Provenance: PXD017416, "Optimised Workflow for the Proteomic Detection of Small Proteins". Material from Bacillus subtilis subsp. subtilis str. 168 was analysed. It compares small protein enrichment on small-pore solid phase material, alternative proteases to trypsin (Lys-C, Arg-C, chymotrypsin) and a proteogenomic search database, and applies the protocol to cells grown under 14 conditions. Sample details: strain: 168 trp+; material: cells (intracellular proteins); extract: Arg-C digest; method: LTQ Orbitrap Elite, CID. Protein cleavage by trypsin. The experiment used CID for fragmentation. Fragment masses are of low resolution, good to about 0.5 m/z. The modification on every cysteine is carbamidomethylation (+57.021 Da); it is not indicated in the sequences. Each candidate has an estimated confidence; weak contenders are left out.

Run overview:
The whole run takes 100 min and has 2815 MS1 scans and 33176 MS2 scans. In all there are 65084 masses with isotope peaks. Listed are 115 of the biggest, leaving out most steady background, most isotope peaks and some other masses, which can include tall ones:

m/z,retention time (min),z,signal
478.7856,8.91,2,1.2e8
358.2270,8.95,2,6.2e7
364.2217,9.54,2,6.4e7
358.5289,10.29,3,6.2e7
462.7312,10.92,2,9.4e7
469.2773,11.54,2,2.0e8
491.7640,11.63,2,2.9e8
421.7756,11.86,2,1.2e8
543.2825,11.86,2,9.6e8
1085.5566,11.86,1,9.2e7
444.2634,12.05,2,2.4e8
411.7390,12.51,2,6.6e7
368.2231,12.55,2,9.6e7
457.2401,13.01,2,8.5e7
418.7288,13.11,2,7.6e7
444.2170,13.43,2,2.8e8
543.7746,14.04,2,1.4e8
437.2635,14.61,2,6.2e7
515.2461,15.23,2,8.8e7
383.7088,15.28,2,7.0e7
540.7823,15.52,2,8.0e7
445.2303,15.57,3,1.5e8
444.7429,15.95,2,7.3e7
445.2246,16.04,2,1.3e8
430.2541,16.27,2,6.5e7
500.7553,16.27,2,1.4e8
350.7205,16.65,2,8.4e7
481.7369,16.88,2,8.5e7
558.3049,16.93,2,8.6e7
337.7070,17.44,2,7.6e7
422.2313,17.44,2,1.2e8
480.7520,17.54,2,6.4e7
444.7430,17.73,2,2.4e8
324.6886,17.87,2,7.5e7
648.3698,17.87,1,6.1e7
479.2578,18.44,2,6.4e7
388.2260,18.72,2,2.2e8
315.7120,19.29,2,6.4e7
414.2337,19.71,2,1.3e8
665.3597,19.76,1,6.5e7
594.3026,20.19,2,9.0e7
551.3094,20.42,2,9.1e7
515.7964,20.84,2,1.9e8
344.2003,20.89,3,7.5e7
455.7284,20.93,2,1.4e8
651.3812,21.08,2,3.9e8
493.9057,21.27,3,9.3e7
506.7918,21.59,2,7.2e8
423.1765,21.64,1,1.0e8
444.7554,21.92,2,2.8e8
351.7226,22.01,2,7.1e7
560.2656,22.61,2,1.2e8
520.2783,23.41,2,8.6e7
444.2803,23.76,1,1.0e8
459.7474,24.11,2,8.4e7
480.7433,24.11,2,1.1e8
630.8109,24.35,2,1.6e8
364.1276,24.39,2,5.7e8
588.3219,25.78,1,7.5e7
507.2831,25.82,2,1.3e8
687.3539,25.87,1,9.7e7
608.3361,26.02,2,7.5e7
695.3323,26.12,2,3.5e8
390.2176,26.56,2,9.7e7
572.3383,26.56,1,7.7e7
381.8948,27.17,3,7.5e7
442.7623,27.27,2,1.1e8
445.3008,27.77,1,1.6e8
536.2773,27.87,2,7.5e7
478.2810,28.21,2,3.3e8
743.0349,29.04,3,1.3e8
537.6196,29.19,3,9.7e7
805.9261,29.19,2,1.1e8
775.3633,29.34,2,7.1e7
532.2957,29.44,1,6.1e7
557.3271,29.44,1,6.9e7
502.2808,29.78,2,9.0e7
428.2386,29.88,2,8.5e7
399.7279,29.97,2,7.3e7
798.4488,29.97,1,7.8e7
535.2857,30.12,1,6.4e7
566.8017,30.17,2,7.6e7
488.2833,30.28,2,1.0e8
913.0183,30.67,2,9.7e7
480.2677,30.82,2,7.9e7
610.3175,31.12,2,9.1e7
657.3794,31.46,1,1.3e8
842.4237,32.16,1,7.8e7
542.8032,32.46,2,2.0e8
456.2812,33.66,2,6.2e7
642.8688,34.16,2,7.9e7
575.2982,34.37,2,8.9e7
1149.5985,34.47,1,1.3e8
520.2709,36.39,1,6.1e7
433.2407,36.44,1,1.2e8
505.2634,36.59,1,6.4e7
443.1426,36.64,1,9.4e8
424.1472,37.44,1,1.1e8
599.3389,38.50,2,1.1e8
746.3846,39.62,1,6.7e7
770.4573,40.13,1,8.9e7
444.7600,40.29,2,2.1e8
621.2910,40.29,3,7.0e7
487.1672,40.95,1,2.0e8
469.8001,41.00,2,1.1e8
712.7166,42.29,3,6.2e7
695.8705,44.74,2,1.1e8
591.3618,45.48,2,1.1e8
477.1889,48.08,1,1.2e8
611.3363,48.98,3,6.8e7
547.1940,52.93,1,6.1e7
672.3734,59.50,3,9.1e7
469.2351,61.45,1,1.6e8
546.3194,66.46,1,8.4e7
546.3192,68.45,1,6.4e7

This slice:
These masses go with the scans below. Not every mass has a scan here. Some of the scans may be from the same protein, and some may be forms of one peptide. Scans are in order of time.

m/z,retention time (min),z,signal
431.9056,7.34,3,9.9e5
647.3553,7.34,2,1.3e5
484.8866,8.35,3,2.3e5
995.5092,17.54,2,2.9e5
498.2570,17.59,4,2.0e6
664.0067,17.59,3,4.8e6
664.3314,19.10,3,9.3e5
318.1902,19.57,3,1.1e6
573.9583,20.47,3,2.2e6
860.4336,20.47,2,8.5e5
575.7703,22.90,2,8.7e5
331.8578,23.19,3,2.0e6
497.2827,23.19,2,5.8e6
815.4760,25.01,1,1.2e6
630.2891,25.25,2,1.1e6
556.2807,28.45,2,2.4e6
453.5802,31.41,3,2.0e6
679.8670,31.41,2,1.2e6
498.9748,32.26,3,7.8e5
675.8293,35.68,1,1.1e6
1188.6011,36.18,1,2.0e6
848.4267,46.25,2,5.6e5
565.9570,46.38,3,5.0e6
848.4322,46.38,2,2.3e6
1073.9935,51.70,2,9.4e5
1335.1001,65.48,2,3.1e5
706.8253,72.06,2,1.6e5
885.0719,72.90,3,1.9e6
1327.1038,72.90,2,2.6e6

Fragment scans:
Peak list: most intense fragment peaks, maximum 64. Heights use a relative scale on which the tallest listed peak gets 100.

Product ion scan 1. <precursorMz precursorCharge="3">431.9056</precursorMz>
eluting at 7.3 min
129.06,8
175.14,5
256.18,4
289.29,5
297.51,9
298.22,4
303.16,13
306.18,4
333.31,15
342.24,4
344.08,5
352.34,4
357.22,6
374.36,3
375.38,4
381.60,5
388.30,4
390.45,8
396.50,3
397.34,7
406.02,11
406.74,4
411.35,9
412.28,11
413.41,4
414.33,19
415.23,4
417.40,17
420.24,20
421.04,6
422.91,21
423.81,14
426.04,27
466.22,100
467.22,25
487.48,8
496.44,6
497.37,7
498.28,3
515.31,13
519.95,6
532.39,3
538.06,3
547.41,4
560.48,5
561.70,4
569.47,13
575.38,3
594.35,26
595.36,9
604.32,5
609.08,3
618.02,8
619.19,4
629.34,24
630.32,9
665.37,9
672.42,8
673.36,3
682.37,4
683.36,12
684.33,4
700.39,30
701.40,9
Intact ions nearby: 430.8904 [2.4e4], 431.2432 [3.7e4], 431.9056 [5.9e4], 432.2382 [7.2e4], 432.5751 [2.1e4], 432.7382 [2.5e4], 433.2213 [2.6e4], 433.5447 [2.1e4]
Peak labels:
y1 +R	175.14
y2 +Q	303.16
y3 +Y	466.22
y4 +K	594.35
y5 +A	665.37
y5^2	333.31
y6^2 +N	390.45
y9^2 +TGT	519.95
y10^2 +V	569.47
b2 +RV	256.18
b3 +T	357.22
b4 +G	414.33
b5 +T	515.31
b6 +N	629.34
b7 +A	700.39
b7-H2O	682.37
b7-NH3	683.36
parent-H2O^3	426.04
b4 isotope	415.23
y3 isotope	467.22
y4 isotope	595.36
b6 isotope	630.32
b7-NH3 isotope	684.33
b7 isotope	701.40
What it could be:
1) RVTGTNAKYQR - 0.99
Protein: Small ribosomal subunit protein bS18 (rpsR, P21475)

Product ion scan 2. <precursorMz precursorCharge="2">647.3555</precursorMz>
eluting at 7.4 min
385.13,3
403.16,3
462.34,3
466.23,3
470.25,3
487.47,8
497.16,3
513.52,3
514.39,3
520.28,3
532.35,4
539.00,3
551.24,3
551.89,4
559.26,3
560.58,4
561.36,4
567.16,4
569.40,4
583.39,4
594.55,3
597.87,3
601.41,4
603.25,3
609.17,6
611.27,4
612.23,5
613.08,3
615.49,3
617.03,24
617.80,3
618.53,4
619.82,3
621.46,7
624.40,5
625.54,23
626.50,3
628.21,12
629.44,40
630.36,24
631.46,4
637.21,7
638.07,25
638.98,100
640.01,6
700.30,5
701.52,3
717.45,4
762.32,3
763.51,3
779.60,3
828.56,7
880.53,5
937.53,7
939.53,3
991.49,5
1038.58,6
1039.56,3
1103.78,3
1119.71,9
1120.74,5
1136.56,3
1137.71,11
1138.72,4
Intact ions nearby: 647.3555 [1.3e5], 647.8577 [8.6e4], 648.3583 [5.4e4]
Peak labels:
y3 +YQR	466.23
y7	880.53
y8 +G	937.53
y9 +T	1038.58
y10 +V	1137.71
b6	629.44
b8 +AK	828.56
b10 +YQ	1119.71
a6	601.41
parent-H2O^2	638.07
y9 isotope	1039.56
b10 isotope	1120.74
y10 isotope	1138.72
What it could be:
1) RVTGTNAKYQR - 0.99
Protein: Small ribosomal subunit protein bS18 (rpsR, P21475)

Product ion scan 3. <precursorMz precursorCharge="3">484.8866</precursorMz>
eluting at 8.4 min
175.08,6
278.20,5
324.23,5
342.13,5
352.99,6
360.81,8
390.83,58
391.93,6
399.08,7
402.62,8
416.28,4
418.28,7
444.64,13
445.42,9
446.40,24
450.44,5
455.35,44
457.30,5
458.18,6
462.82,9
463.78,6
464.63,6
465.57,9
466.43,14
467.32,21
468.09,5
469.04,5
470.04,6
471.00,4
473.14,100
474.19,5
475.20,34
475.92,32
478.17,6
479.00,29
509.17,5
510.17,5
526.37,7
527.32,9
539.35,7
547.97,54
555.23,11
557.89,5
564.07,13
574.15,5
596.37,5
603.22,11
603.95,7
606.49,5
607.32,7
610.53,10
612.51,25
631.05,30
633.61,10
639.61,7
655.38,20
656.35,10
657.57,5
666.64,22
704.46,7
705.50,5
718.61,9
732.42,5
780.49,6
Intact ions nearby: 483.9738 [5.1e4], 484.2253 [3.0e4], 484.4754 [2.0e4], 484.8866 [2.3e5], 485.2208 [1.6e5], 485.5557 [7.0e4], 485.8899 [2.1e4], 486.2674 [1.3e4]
Peak labels:
y1 +R	175.08
y3 +QD	418.28
y4 +H	555.23
y6 +PQ	780.49
y6^2	390.83
y7^2 +E	455.35
y9^2 +GQ	547.97
y10^2 +E	612.51
b4	416.28
y7-H2O^2	446.40
y10-H2O^2	603.22
b11-H2O^2	631.05
parent-H2O^3	479.00
What it could be:
1) QTEGQEPQHQDR - 0.98
Protein: Uncharacterized oxidoreductase YhdF (yhdF, O07575)

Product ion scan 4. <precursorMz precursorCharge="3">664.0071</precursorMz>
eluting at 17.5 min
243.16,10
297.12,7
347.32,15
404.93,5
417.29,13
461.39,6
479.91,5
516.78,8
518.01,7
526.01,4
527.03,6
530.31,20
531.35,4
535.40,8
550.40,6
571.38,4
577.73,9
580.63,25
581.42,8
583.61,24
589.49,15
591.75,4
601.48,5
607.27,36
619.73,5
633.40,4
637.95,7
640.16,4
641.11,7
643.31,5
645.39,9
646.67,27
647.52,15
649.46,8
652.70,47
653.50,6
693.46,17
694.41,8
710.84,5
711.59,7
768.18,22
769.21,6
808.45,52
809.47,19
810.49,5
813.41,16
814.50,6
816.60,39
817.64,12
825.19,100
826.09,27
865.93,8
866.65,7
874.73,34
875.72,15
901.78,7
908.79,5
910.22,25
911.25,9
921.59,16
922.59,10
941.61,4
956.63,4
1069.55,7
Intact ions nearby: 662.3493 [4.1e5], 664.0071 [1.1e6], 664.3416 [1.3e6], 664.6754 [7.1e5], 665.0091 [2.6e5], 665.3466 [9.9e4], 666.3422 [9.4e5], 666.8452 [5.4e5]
Peak labels:
y3 +KNR	417.29
y4 +L	530.31
y5 +Y	693.46
y5^2	347.32
y6 +D	808.45
y6^2	404.93
y7 +I	921.59
y7^2	461.39
y9^2 +QQ	589.49
y10^2 +D	646.67
y11^2 +K	710.84
y12^2 +N	768.18
y13^2 +N	825.19
y14^2 +V	874.73
y15^2 +A	910.22
y15^3	607.27
y16^3 +N	645.39
b3 +GNA	243.16
b8	813.41
b9 +Q	941.61
b10 +Q	1069.55
b10^2	535.40
b11^2 +I	591.75
b12^2 +D	649.46
y8-NH3^2 or y8-H2O^2	516.78
y14-NH3^2 or y14-H2O^2	865.93
y4 isotope	531.35
y5 isotope	694.41
y6 isotope	809.47
b8 isotope	814.50
y7 isotope	922.59
What it could be:
1) GNAVNNKDQQIDYLKNR - 0.99
Protein: Uncharacterized protein YfjT (yfjT, O35041)

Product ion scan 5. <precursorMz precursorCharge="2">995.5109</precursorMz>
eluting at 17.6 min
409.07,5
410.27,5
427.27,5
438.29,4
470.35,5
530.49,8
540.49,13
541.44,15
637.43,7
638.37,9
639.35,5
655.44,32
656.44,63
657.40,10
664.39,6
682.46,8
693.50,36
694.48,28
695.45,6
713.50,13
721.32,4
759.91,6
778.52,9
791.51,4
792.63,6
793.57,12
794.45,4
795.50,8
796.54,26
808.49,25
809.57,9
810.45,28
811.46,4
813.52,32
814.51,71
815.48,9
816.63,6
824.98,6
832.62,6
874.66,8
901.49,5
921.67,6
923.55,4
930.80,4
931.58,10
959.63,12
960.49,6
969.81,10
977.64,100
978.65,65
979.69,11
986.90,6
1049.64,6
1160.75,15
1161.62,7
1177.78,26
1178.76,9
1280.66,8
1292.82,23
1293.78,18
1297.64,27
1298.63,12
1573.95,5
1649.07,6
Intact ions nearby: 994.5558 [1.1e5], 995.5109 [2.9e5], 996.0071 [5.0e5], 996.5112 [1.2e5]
The same neutral mass as scan 4, in a different charge state and at about the same time. Recurring here: scan 4's b8, y4, y5, y6, y7, y13^2 and y14^2.
Peak labels:
y4	530.49
y5 +Y	693.50
y6 +D	808.49
y7 +I	921.67
y8 +Q	1049.64
y9 +Q	1177.78
y10 +D	1292.82
y13 +NNK	1649.07
y13^2	824.98
y14^2 +V	874.66
b8	813.52
b12	1297.64
b14 +YL	1573.95
y6-NH3	791.51
y9-NH3	1160.75
b5-H2O	438.29
b8-H2O	795.50
b8-NH3	796.54
b9-H2O	923.55
b12-NH3	1280.66
y6 isotope	809.57
y9-NH3 isotope	1161.62
y9 isotope	1178.76
y10 isotope	1293.78
b12 isotope	1298.63
What it could be:
1) GNAVNNKDQQIDYLKNR - 0.99
Protein: Uncharacterized protein YfjT (yfjT, O35041)

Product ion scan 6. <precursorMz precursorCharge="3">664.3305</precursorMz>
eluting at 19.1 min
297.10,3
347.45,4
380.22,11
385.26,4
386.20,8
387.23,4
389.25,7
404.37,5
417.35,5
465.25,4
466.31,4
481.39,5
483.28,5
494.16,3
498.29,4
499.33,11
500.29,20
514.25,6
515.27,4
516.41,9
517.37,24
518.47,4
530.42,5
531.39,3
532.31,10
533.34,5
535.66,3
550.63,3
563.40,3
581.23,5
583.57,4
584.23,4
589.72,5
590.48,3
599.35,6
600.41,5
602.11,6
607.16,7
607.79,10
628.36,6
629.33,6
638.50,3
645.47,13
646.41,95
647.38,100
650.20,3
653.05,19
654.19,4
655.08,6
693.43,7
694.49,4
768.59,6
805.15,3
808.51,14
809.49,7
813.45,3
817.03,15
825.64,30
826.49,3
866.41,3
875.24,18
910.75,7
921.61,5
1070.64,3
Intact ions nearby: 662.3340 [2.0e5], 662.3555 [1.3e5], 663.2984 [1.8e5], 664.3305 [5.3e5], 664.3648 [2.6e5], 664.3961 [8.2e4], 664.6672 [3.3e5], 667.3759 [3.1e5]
Compared with scan 5, this peptide measures about 0.96 Da heavier. Recurring here: that scan's b8, y4, y5, y6 and y7.
Peak labels:
y3 +KNR	417.35
y4 +L	530.42
y5 +Y	693.43
y6 +D	808.51
y7 +I	921.61
y10^2 +DQQ(+0.98)	647.38
y12^2 +NK	768.59
y13^2 +N	825.64
y14^2 +V	875.24
y16^3 +NA	645.47
b8	813.45
y5 isotope	694.49
y6 isotope	809.49
What it could be:
1) GNAVNNKDQQ(+0.98)IDYLKNR - 0.55
2) GNAVNNKDQ(+0.98)QIDYLKNR - 0.40
Localization is not certain.
Protein: Uncharacterized protein YfjT (yfjT, O35041)

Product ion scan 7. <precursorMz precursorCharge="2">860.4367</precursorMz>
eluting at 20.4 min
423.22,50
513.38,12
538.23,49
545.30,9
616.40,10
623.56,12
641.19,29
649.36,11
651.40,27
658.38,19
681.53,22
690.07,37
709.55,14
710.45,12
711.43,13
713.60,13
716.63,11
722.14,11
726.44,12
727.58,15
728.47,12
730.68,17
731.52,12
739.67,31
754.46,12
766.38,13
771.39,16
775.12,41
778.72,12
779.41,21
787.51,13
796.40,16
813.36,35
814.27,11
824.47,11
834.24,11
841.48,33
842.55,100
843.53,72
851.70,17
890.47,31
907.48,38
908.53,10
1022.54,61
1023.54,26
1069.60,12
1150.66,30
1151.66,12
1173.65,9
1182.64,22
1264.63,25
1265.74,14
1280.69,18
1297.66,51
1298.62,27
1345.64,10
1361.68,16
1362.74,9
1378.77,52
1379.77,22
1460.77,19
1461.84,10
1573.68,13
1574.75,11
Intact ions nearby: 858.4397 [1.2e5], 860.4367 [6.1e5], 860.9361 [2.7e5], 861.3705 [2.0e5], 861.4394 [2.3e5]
Relative to scan 4, this peptide measures about 270.14 Da lighter. Recurring here: scan 4's b8, b10 and b12^2. Shifted by that mass, divided by the ion's charge: scan 4's y5 to 423.22 (y3 here), y6 to 538.23 (y4 here), y7 to 651.40 (y5 here), y13^2 to 690.07 (y11^2 here), y14^2 to 739.67 (y12^2 here).
Peak labels:
y3 +YLK	423.22
y4 +D	538.23
y5 +I	651.40
y6 +Q	779.41
y7 +Q	907.48
y8 +D	1022.54
y9 +K	1150.66
y10 +N	1264.63
y11 +N	1378.77
y11^2	690.07
y12^2 +V	739.67
y13^2 +A	775.12
b8	813.36
b10 +QQ	1069.60
b11 +I	1182.64
b12 +D	1297.66
b12^2	649.36
b14 +YL	1573.68
b14^2	787.51
y7-NH3	890.47
y11-NH3	1361.68
b8-NH3	796.40
b12-NH3	1280.69
b13 or y12-NH3	1460.77
parent-H2O^2	851.70
b8 isotope	814.27
y7 isotope	908.53
y8 isotope	1023.54
y9 isotope	1151.66
y10 isotope	1265.74
b12 isotope	1298.62
y11-NH3 isotope	1362.74
y11 isotope	1379.77
b14 isotope	1574.75
What it could be:
1) GNAVNNKDQQIDYLK - 0.99
Protein: Uncharacterized protein YfjT (yfjT, O35041)

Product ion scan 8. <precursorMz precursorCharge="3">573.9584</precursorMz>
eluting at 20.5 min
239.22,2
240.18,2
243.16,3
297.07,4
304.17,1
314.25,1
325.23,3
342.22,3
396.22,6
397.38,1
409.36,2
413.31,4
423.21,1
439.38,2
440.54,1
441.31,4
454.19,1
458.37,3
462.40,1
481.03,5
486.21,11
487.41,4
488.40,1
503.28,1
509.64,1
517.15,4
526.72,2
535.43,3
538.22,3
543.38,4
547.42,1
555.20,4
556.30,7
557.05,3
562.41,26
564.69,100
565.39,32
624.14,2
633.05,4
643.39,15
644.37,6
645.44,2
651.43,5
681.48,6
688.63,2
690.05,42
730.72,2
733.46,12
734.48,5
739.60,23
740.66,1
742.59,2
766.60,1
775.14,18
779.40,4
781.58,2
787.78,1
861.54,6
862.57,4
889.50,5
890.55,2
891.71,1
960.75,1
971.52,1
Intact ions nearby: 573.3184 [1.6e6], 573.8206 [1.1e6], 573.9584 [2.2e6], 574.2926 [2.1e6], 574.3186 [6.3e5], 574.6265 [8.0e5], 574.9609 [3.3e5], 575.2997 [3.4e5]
Same neutral mass as scan 7, at another charge and at about the same time. The peaks in common include scan 7's y4, y5, y6, y11^2, y12^2 and y13^2.
Peak labels:
y4	538.22
y5 +I	651.43
y6 +Q	779.40
y10^2	633.05
y11^2 +N	690.05
y12^2 +V	739.60
y13^2 +A	775.14
b4	342.22
b10^2	535.43
b4-NH3	325.23
What it could be:
1) GNAVNNKDQQIDYLK - 0.99
Protein: Uncharacterized protein YfjT (yfjT, O35041)

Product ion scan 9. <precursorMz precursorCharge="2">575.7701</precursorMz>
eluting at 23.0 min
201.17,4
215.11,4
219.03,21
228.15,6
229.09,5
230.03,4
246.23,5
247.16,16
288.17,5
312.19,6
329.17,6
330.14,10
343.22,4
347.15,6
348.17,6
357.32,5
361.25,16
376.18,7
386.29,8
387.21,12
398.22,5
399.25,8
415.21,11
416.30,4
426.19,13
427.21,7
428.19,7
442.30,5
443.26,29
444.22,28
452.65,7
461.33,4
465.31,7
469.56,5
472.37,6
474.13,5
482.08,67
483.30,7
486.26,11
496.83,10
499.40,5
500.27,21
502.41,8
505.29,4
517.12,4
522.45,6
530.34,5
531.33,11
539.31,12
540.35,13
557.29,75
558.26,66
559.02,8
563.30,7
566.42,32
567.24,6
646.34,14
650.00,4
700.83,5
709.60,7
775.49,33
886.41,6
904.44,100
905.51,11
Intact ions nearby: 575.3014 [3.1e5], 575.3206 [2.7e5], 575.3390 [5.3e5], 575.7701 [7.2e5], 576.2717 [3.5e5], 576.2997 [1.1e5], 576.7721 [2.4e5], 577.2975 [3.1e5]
Peak labels:
y2 +IR	288.17
y3 +Q	416.30
y4 +D	531.33
y5 +D	646.34
y6 +E	775.49
y7 +E	904.44
b2 +FV	247.16
b3 +E	376.18
b4 +E	505.29
y3-NH3	399.25
y7-H2O	886.41
a2	219.03
parent-H2O^2	566.42
y7 isotope	905.51
What it could be:
1) FVEEDDQIR - 0.99
Protein: Bifunctional oligoribonuclease and PAP phosphatase NrnA (nrnA, O34600)

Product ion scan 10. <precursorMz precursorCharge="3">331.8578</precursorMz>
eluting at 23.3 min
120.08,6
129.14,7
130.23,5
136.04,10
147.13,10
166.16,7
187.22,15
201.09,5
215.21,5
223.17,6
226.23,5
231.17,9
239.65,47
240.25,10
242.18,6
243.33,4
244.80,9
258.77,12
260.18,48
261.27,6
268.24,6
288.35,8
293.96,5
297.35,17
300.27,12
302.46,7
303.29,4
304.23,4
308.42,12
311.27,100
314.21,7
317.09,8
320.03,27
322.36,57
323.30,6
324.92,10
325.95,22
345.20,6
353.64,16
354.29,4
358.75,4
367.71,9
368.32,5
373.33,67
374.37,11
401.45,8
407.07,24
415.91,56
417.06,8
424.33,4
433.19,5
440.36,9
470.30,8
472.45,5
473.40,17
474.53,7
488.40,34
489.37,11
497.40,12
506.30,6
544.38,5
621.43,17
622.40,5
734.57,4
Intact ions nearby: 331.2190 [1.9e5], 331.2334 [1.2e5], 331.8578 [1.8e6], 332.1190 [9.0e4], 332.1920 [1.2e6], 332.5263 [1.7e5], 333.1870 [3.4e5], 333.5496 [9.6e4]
Peak labels:
y1 +K	147.13
y2 +L	260.18
y3 +L	373.33
y3^2	187.22
y4 +D	488.40
y7^2 +KDV	415.91
b4	506.30
b5 +D	621.43
b5^2	311.27
b6 +L	734.57
b6^2	367.71
b7^2 +L	424.33
y1-H2O	129.14
y2-H2O	242.18
y4^2 or b4-H2O^2	244.80
b3 or y7-H2O^2	407.07
parent-H2O^3	325.95
imm(Y)	136.04
y3 isotope	374.37
y4 isotope	489.37
b5 isotope	622.40
What it could be:
1) YKDVDLLK - 0.99
Protein: Small ribosomal subunit protein bS18 (rpsR, P21475)

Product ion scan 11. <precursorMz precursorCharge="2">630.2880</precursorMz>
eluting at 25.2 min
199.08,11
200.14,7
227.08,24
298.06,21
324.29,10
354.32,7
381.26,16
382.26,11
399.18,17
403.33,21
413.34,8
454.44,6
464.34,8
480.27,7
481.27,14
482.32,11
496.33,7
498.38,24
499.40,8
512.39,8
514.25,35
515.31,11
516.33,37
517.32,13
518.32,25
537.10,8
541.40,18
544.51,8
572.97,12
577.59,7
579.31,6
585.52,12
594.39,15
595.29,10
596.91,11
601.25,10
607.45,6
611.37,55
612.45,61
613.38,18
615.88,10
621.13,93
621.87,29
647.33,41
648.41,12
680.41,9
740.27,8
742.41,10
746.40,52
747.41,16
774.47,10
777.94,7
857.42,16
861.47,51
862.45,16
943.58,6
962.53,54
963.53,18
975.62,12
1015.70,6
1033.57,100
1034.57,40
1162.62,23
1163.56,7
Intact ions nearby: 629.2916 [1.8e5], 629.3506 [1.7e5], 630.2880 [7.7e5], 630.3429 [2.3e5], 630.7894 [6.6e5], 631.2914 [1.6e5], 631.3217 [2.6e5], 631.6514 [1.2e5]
Peak labels:
y3 +IDR	403.33
y4 +D	518.32
y5 +E	647.33
y5^2	324.29
y6 +V	746.40
y7 +D	861.47
y8 +T	962.53
y9 +A	1033.57
y10 +E	1162.62
b2 +PE	227.08
b3 +A	298.06
b4 +T	399.18
b5 +D	514.25
b6 +V	613.38
b7 +E	742.41
b8 +D	857.42
y10-H2O^2	572.97
b4-H2O	381.26
b5-H2O	496.33
a2	199.08
parent-H2O^2	621.13
b5 isotope	515.31
y5 isotope	648.41
y6 isotope	747.41
y7 isotope	862.45
y8 isotope	963.53
y9 isotope	1034.57
y10 isotope	1163.56
What it could be:
1) PEATDVEDIDR - 0.99
Protein: Uncharacterized protein YfjT (yfjT, O35041)

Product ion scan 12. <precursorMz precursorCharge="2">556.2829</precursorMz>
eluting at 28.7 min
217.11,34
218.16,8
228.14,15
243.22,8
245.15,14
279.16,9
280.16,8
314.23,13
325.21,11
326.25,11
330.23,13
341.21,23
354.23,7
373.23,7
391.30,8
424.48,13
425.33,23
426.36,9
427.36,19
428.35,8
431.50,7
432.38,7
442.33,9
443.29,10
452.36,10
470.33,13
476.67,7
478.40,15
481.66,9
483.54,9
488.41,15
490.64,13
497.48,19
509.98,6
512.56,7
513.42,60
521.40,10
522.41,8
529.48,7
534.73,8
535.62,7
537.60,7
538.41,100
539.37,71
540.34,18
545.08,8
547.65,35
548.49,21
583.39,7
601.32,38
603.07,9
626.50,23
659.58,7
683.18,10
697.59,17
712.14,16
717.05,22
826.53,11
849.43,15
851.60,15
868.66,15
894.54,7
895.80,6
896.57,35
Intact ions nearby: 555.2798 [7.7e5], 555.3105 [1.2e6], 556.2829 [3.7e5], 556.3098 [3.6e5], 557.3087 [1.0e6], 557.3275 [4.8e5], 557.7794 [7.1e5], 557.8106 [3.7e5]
Peak labels: no ion series assigned
What it could be: unassigned

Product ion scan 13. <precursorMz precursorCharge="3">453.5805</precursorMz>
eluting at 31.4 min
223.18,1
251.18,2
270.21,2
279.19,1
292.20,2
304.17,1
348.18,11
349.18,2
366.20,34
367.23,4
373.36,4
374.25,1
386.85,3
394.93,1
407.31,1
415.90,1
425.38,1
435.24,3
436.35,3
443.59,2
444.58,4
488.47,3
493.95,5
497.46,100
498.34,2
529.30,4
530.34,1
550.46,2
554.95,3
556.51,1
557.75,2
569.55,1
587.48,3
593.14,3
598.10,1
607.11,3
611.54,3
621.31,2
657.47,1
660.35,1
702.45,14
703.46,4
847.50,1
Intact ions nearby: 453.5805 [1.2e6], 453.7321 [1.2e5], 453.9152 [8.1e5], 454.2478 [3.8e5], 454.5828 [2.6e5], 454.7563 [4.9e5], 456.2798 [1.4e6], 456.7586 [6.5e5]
Compared with scan 10, the neutral mass is about 365.17 Da heavier. The peaks in common include scan 10's y3. Shifted by that mass, divided by the ion's charge: that scan's b5^2 to 493.95 (b8^2 here), b7^2 to 607.11 (b10^2 here).
Peak labels:
y3 +LLK	373.36
y5 +VD	587.48
y6 +D	702.45
y8^2 +YK	497.46
y9^2 +D	554.95
y10^2 +I	611.54
b3 +HID	366.20
b4 +Y	529.30
b6^2 +KD	386.85
b8^2 +VD	493.95
b10^2 +LL	607.11
b3-H2O	348.18
b3 isotope	367.23
y3 isotope	374.25
b4 isotope	530.34
y6 isotope	703.46
What it could be:
1) HIDYKDVDLLK - 0.99
Protein: Small ribosomal subunit protein bS18 (rpsR, P21475)

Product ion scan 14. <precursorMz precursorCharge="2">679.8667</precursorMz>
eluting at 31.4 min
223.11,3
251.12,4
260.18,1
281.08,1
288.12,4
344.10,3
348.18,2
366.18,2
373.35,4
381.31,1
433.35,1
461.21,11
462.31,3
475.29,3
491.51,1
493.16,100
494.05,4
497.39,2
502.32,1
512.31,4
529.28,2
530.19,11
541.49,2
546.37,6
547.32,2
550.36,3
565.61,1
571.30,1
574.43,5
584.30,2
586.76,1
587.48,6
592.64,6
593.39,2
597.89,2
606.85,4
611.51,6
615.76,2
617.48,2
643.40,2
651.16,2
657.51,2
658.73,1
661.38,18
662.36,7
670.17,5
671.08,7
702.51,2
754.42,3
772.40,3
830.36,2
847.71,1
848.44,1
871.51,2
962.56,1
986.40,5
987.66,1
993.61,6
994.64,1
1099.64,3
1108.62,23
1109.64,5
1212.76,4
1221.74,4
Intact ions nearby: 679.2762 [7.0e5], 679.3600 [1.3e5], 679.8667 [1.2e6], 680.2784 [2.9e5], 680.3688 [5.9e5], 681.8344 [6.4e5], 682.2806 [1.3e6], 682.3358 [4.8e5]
Same neutral mass as scan 13, in a different charge state and at about the same time. Shared peaks include that scan's y3, y5, y6 and y10^2.
Peak labels:
y3 +LLK	373.35
y5 +VD	587.48
y6 +D	702.51
y8 +YK	993.61
y9 +D	1108.62
y10 +I	1221.74
y10^2	611.51
b2 +HI	251.12
b6	772.40
b7 +V	871.51
b8 +D	986.40
b9 +L	1099.64
b10 +L	1212.76
b4-NH3	512.31
b6-H2O	754.42
parent-H2O^2	671.08
y8 isotope	994.64
y9 isotope	1109.64
What it could be:
1) HIDYKDVDLLK - 0.99
Protein: Small ribosomal subunit protein bS18 (rpsR, P21475)

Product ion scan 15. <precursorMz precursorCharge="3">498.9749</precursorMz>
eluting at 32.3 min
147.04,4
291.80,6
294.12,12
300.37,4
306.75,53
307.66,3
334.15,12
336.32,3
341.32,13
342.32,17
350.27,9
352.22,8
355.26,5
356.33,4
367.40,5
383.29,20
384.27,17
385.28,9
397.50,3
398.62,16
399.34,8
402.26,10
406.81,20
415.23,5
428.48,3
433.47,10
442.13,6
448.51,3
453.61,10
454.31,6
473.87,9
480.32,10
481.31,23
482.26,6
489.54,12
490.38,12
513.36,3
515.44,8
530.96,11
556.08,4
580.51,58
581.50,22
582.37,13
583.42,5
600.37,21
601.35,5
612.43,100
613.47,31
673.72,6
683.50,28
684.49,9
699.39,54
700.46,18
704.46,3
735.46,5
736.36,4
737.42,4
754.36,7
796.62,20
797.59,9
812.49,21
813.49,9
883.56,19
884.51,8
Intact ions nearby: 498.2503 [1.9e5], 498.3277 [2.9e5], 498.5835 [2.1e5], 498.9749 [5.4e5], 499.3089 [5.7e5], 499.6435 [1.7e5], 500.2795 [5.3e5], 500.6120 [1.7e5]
Peak labels:
y3 +VKR	402.26
y4 +L	515.44
y5 +P	612.43
y5^2	306.75
y6 +A	683.50
y6^2	342.32
y7 +L	796.62
y8^2 +V	448.51
y10^2 +QS	556.08
b4	513.36
b5 +S	600.37
b6 +V	699.39
b6^2	350.27
b7 +L	812.49
b7^2	406.81
b8 +A	883.56
b6-H2O^2	341.32
b8-H2O^2	433.47
b5 isotope	601.35
y6 isotope	684.49
b6 isotope	700.46
y7 isotope	797.59
b7 isotope	813.49
b8 isotope	884.51
What it could be:
1) RIDQSVLAPLVKR - 0.99
Protein: Inositol-1-monophosphatase (suhB, Q45499)

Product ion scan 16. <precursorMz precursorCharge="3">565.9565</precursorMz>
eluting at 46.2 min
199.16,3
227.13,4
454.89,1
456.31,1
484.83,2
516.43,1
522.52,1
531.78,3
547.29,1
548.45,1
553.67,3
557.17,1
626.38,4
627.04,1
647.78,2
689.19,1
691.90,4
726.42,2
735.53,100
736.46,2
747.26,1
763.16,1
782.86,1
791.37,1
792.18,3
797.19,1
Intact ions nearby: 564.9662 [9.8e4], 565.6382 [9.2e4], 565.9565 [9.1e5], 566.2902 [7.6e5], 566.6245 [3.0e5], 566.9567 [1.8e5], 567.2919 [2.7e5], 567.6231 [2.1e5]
Peak labels:
y10^2	626.38
y11^2 +M	691.90
y12^2 +S	735.53
y13^2 +I	792.18
b2 +LI	227.13
a2	199.16
What it could be:
1) LISMLDDLEAKYER - 0.90
Protein: Uncharacterized protein YfjT (yfjT, O35041)

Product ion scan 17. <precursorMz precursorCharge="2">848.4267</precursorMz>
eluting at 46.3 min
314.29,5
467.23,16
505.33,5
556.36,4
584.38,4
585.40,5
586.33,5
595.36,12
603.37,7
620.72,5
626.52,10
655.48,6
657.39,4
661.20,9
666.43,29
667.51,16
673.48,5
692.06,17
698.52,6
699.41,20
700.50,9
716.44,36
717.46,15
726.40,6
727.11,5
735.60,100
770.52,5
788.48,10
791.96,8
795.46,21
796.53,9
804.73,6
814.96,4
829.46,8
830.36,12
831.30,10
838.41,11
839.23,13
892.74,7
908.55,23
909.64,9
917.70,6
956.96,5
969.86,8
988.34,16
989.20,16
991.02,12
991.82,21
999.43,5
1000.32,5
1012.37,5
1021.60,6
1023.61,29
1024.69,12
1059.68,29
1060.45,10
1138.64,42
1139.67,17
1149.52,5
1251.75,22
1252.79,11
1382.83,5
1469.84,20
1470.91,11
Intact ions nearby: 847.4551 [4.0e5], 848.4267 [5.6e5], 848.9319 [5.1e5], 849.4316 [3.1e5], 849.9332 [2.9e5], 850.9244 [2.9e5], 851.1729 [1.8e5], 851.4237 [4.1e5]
Same neutral mass as scan 16, at another charge and at about the same time. Shared peaks include that scan's y10^2, y11^2, y12^2 and y13^2.
Peak labels:
y3 +YER	467.23
y4 +K	595.36
y5 +A	666.43
y6 +E	795.46
y7 +L	908.55
y8 +D	1023.61
y9 +D	1138.64
y10 +L	1251.75
y10^2	626.52
y11 +M	1382.83
y11^2	692.06
y12 +S	1469.84
y12^2	735.60
y13^2 +I	791.96
b3 +LIS	314.29
b6 +MLD	673.48
b7 +D	788.48
y12-H2O^2	726.40
b6-H2O	655.48
b7-H2O	770.52
y5 isotope	667.51
y6 isotope	796.53
y7 isotope	909.64
y8 isotope	1024.69
y9 isotope	1139.67
y10 isotope	1252.79
y12 isotope	1470.91
What it could be:
1) LISMLDDLEAKYER - 0.99
Protein: Uncharacterized protein YfjT (yfjT, O35041)

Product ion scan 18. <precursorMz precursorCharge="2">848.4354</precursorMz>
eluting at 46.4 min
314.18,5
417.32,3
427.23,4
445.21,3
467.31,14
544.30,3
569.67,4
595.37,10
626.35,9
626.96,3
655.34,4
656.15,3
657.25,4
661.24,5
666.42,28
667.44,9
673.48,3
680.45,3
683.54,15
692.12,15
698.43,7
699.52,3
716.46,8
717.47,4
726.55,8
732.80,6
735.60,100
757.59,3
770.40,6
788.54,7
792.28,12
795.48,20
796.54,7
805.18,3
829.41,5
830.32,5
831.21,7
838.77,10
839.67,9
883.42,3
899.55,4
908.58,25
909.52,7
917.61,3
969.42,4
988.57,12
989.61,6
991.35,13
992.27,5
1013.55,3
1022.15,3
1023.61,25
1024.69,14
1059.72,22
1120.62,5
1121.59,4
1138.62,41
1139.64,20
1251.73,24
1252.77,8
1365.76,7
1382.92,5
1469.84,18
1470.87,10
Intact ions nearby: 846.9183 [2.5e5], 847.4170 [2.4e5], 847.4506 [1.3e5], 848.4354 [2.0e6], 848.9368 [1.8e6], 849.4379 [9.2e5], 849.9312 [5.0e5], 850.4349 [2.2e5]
The same neutral mass as scan 16, at another charge and at about the same time. Shared peaks include scan 16's y10^2, y11^2, y12^2 and y13^2.
Peak labels:
y3 +YER	467.31
y4 +K	595.37
y5 +A	666.42
y6 +E	795.48
y7 +L	908.58
y8 +D	1023.61
y9 +D	1138.62
y10 +L	1251.73
y10^2	626.35
y11^2 +M	692.12
y12 +S	1469.84
y12^2	735.60
y13^2 +I	792.28
b3 +LIS	314.18
b4 +M	445.21
b6 +LD	673.48
b7 +D	788.54
y9-H2O	1120.62
y11-NH3	1365.76
y12-H2O^2	726.55
b4-H2O	427.23
b6-H2O	655.34
b7-H2O	770.40
b9-NH3	1013.55
a4	417.32
y5 isotope	667.44
y6 isotope	796.54
y7 isotope	909.52
y8 isotope	1024.69
y9 isotope	1139.64
y10 isotope	1252.77
y12 isotope	1470.87
What it could be:
1) LISMLDDLEAKYER - 0.99
Protein: Uncharacterized protein YfjT (yfjT, O35041)

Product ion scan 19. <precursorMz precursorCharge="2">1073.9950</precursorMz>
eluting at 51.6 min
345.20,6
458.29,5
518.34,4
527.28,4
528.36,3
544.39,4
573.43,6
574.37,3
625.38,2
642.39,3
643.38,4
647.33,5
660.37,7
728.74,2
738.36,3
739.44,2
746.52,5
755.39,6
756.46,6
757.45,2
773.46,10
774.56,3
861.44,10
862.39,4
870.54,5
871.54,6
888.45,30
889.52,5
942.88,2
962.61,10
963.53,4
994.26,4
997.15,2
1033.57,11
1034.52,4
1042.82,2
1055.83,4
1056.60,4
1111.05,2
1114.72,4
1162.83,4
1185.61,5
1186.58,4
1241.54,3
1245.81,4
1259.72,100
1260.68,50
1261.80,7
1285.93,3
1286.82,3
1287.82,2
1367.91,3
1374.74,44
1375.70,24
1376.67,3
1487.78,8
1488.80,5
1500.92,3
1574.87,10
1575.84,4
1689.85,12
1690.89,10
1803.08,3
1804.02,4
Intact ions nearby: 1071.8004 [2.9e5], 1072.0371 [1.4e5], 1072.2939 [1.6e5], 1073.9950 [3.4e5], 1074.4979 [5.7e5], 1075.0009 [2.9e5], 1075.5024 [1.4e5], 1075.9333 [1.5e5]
Against scan 11, this peptide measures about 887.41 Da heavier. Recurring here: scan 11's y4, y5, y6, y7, y8 and y9. Shifted by that mass: scan 11's b2 to 1114.72 (b10 here), b3 to 1185.61 (b11 here), b4 to 1286.82 (b12 here), b6 to 1500.92 (b14 here).
Peak labels:
y4	518.34
y5 +E	647.33
y6 +V	746.52
y7 +D	861.44
y8 +T	962.61
y9 +A	1033.57
y11 +PE	1259.72
y12 +D	1374.74
y13 +L	1487.78
y14 +S	1574.87
y15 +D	1689.85
b3 +MNV	345.20
b4 +I	458.29
b5 +D	573.43
b6 +S	660.37
b7 +L	773.46
b8 +D	888.45
b10 +PE	1114.72
b11 +A	1185.61
b12 +T	1286.82
b14 +DV	1500.92
b6-H2O	642.39
b6-NH3	643.38
b7-H2O	755.39
b7-NH3	756.46
b8-H2O	870.54
b8-NH3	871.54
b7-NH3 isotope	757.45
b7 isotope	774.56
y7 isotope	862.39
b8 isotope	889.52
y8 isotope	963.53
y9 isotope	1034.52
b11 isotope	1186.58
y11 isotope	1260.68
b12 isotope	1287.82
y12 isotope	1375.70
y13 isotope	1488.80
y14 isotope	1575.84
y15 isotope	1690.89
What it could be:
1) MNVIDSLDPEATDVEDIDR - 0.99
Protein: Uncharacterized protein YfjT (yfjT, O35041)

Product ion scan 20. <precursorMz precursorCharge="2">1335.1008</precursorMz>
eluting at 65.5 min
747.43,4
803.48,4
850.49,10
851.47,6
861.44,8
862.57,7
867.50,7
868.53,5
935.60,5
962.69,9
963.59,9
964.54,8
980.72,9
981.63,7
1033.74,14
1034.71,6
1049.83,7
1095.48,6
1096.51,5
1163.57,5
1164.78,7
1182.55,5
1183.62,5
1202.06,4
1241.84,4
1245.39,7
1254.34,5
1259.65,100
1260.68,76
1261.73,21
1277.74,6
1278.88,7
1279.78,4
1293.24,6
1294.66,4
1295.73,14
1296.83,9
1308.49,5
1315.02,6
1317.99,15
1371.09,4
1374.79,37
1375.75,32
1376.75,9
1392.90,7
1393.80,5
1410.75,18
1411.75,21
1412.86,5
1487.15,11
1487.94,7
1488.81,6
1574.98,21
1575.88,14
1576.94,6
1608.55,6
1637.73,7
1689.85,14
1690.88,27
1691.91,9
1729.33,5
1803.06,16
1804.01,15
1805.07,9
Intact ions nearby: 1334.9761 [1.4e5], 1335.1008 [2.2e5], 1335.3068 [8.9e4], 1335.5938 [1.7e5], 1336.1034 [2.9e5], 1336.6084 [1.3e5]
Peak labels:
y7	861.44
y9 +AT	1033.74
y11 +PE	1259.65
y12 +D	1374.79
y14 +SL	1574.98
y15 +D	1689.85
y16 +I	1803.06
b7	867.50
b8 +I	980.72
b9 +D	1095.48
b10 +S	1182.55
b11 +L	1295.73
b12 +D	1410.75
y11-H2O	1241.84
b7-NH3	850.49
b8-NH3	963.59
b10-H2O	1164.78
b11-H2O	1277.74
b12-H2O	1392.90
b15-NH3	1690.88
y8 or b8-H2O	962.69
b7-NH3 isotope	851.47
b8 isotope	981.63
y9 isotope	1034.71
b9 isotope	1096.51
y11 isotope	1260.68
b11 isotope	1296.83
y12 isotope	1375.75
y14 isotope	1575.88
b15-NH3 isotope	1691.91
y16 isotope	1804.01
What it could be:
1) LDMFM(+15.99)NVIDSLDPEATDVEDIDR - 0.45
2) LDM(+15.99)FMNVIDSLDPEATDVEDIDR - 0.45
Localization is not certain.
Protein: Uncharacterized protein YfjT (yfjT, O35041)

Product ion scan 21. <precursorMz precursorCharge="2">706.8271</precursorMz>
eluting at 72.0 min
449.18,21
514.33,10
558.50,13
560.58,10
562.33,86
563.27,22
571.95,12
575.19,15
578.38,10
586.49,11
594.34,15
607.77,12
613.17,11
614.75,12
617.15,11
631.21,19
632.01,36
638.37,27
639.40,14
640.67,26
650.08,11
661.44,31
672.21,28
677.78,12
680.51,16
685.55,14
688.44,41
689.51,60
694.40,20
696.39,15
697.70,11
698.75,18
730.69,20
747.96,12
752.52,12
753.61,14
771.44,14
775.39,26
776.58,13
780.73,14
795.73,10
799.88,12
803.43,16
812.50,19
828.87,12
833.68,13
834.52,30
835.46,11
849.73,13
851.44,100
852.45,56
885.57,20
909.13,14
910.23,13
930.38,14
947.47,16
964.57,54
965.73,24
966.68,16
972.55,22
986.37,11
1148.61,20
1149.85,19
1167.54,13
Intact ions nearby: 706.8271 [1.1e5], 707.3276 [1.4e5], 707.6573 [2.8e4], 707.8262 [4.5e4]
Peak labels:
y4	449.18
y5 +I	562.33
y6 +V	661.44
y7 +N	775.39
b5	638.37
b6 +N	752.52
b7 +V	851.44
b8 +I	964.57
b8-NH3	947.47
b10-H2O	1148.61
y5 isotope	563.27
b5 isotope	639.40
y7 isotope	776.58
b7 isotope	852.45
b8 isotope	965.73
What it could be:
1) LDMFMNVIDSLD - 0.60
Protein: Uncharacterized protein YfjT (yfjT, O35041), if the peptide is right

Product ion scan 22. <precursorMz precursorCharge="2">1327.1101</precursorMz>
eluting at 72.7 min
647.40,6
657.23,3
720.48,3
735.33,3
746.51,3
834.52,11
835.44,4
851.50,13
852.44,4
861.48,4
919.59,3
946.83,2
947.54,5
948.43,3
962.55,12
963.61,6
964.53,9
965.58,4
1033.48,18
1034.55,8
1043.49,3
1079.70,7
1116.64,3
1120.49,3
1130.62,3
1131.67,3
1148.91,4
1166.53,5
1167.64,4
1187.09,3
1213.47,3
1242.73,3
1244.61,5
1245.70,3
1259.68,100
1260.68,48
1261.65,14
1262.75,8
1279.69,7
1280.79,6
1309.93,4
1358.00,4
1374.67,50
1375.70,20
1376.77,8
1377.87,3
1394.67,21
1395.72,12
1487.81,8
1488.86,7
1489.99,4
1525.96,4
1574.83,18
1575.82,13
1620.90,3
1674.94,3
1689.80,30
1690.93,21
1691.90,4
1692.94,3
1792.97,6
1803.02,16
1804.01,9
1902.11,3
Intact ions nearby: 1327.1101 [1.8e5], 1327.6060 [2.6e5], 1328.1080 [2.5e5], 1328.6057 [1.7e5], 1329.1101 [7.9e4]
Compared with scan 19, this peptide measures about 506.23 Da heavier. The peaks in common include that scan's y7, y8, y9, y11, y12, y13, y14 and y15. Shifted by that mass: that scan's b3 to 851.50 (b7 here), b4 to 964.53 (b8 here), b5 to 1079.70 (b9 here), b6 to 1166.53 (b10 here), b7 to 1279.69 (b11 here).
Peak labels:
y5	647.40
y6 +V	746.51
y7 +D	861.48
y8 +T	962.55
y9 +A	1033.48
y11 +PE	1259.68
y12 +D	1374.67
y13 +L	1487.81
y14 +S	1574.83
y15 +D	1689.80
y16 +I	1803.02
y17 +V	1902.11
b7	851.50
b8 +I	964.53
b9 +D	1079.70
b10 +S	1166.53
b11 +L	1279.69
b12 +D	1394.67
b14 +PE	1620.90
b15 +A	1691.90
b16 +T	1792.97
y11-NH3	1242.73
b6-NH3	735.33
b7-NH3	834.52
b8-NH3	947.54
b15-NH3	1674.94
b7-NH3 isotope	835.44
b7 isotope	852.44
b8-NH3 isotope	948.43
y8 isotope	963.61
b8 isotope	965.58
y9 isotope	1034.55
b10 isotope	1167.64
y11 isotope	1260.68
b11 isotope	1280.79
y12 isotope	1375.70
b12 isotope	1395.72
y13 isotope	1488.86
y14 isotope	1575.82
y15 isotope	1690.93
b15 isotope	1692.94
y16 isotope	1804.01
What it could be:
1) LDMFMNVIDSLDPEATDVEDIDR - 0.99
Protein: Uncharacterized protein YfjT (yfjT, O35041)

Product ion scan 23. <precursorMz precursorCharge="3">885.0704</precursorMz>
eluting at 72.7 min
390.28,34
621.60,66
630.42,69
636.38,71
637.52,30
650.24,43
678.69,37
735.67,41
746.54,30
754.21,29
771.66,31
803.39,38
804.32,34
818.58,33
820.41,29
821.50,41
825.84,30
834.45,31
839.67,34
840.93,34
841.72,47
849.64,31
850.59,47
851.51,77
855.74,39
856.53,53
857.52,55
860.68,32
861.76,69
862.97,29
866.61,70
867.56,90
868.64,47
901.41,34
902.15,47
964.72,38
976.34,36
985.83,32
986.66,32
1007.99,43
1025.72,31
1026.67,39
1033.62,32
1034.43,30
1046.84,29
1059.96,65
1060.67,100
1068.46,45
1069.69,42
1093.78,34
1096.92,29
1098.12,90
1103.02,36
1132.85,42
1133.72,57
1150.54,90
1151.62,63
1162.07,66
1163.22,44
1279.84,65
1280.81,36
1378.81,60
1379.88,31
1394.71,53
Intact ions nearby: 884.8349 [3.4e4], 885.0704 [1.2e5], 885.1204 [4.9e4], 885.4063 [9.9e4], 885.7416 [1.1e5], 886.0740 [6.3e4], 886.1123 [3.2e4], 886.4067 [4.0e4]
The same neutral mass as scan 22, at another charge and at about the same time. The peaks in common include scan 22's b7, b8, b11, b12 and y9.
Peak labels:
y9	1033.62
y11^2 +PE	630.42
y16^2	902.15
b7	851.51
b8 +I	964.72
b11 +DSL	1279.84
b12 +D	1394.71
b19^2	1068.46
y6 or b13^2	746.54
b11 isotope	1280.81
What it could be:
1) LDMFMNVIDSLDPEATDVEDIDR - 0.90
Protein: Uncharacterized protein YfjT (yfjT, O35041)

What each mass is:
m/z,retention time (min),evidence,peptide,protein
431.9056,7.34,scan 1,RVTGTNAKYQR,rpsR
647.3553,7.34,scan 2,RVTGTNAKYQR,rpsR
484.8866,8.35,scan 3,QTEGQEPQHQDR,yhdF
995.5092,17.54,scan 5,GNAVNNKDQQIDYLKNR,yfjT
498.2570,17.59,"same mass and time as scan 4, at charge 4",GNAVNNKDQQIDYLKNR,yfjT
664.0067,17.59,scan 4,GNAVNNKDQQIDYLKNR,yfjT
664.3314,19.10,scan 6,GNAVNNKDQQ(+0.98)IDYLKNR (site uncertain),yfjT
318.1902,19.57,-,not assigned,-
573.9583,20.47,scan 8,GNAVNNKDQQIDYLK,yfjT
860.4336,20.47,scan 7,GNAVNNKDQQIDYLK,yfjT
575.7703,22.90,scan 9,FVEEDDQIR,nrnA
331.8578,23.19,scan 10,YKDVDLLK,rpsR
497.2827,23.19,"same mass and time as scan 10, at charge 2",YKDVDLLK,rpsR
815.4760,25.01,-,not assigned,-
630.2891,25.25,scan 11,PEATDVEDIDR,yfjT
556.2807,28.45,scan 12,not assigned,-
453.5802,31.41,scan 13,HIDYKDVDLLK,rpsR
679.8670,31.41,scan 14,HIDYKDVDLLK,rpsR
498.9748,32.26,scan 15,RIDQSVLAPLVKR,suhB
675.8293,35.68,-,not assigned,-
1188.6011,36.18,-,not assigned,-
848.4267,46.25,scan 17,LISMLDDLEAKYER,yfjT
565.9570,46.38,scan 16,LISMLDDLEAKYER,yfjT
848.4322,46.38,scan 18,LISMLDDLEAKYER,yfjT
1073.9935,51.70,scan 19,MNVIDSLDPEATDVEDIDR,yfjT
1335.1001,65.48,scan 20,LDMFM(+15.99)NVIDSLDPEATDVEDIDR (site uncertain),yfjT
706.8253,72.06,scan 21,LDMFMNVIDSLD (uncertain),"yfjT, if the peptide is right"
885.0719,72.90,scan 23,LDMFMNVIDSLDPEATDVEDIDR,yfjT
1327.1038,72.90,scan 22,LDMFMNVIDSLDPEATDVEDIDR,yfjT

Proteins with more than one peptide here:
- Scans 1, 2, 10, 13 and 14: 3 peptides of Small ribosomal subunit protein bS18 (rpsR, P21475). These scans cover residues 25-35 and 48-58 of its 79 residues.
- Scans 4, 5, 6, 7, 8, 11, 16, 17, 18, 19, 20, 22 and 23: 6 peptides of Uncharacterized protein YfjT (yfjT, O35041). These scans cover residues 2-55 of its 61 residues. Scan 21 may belong here too.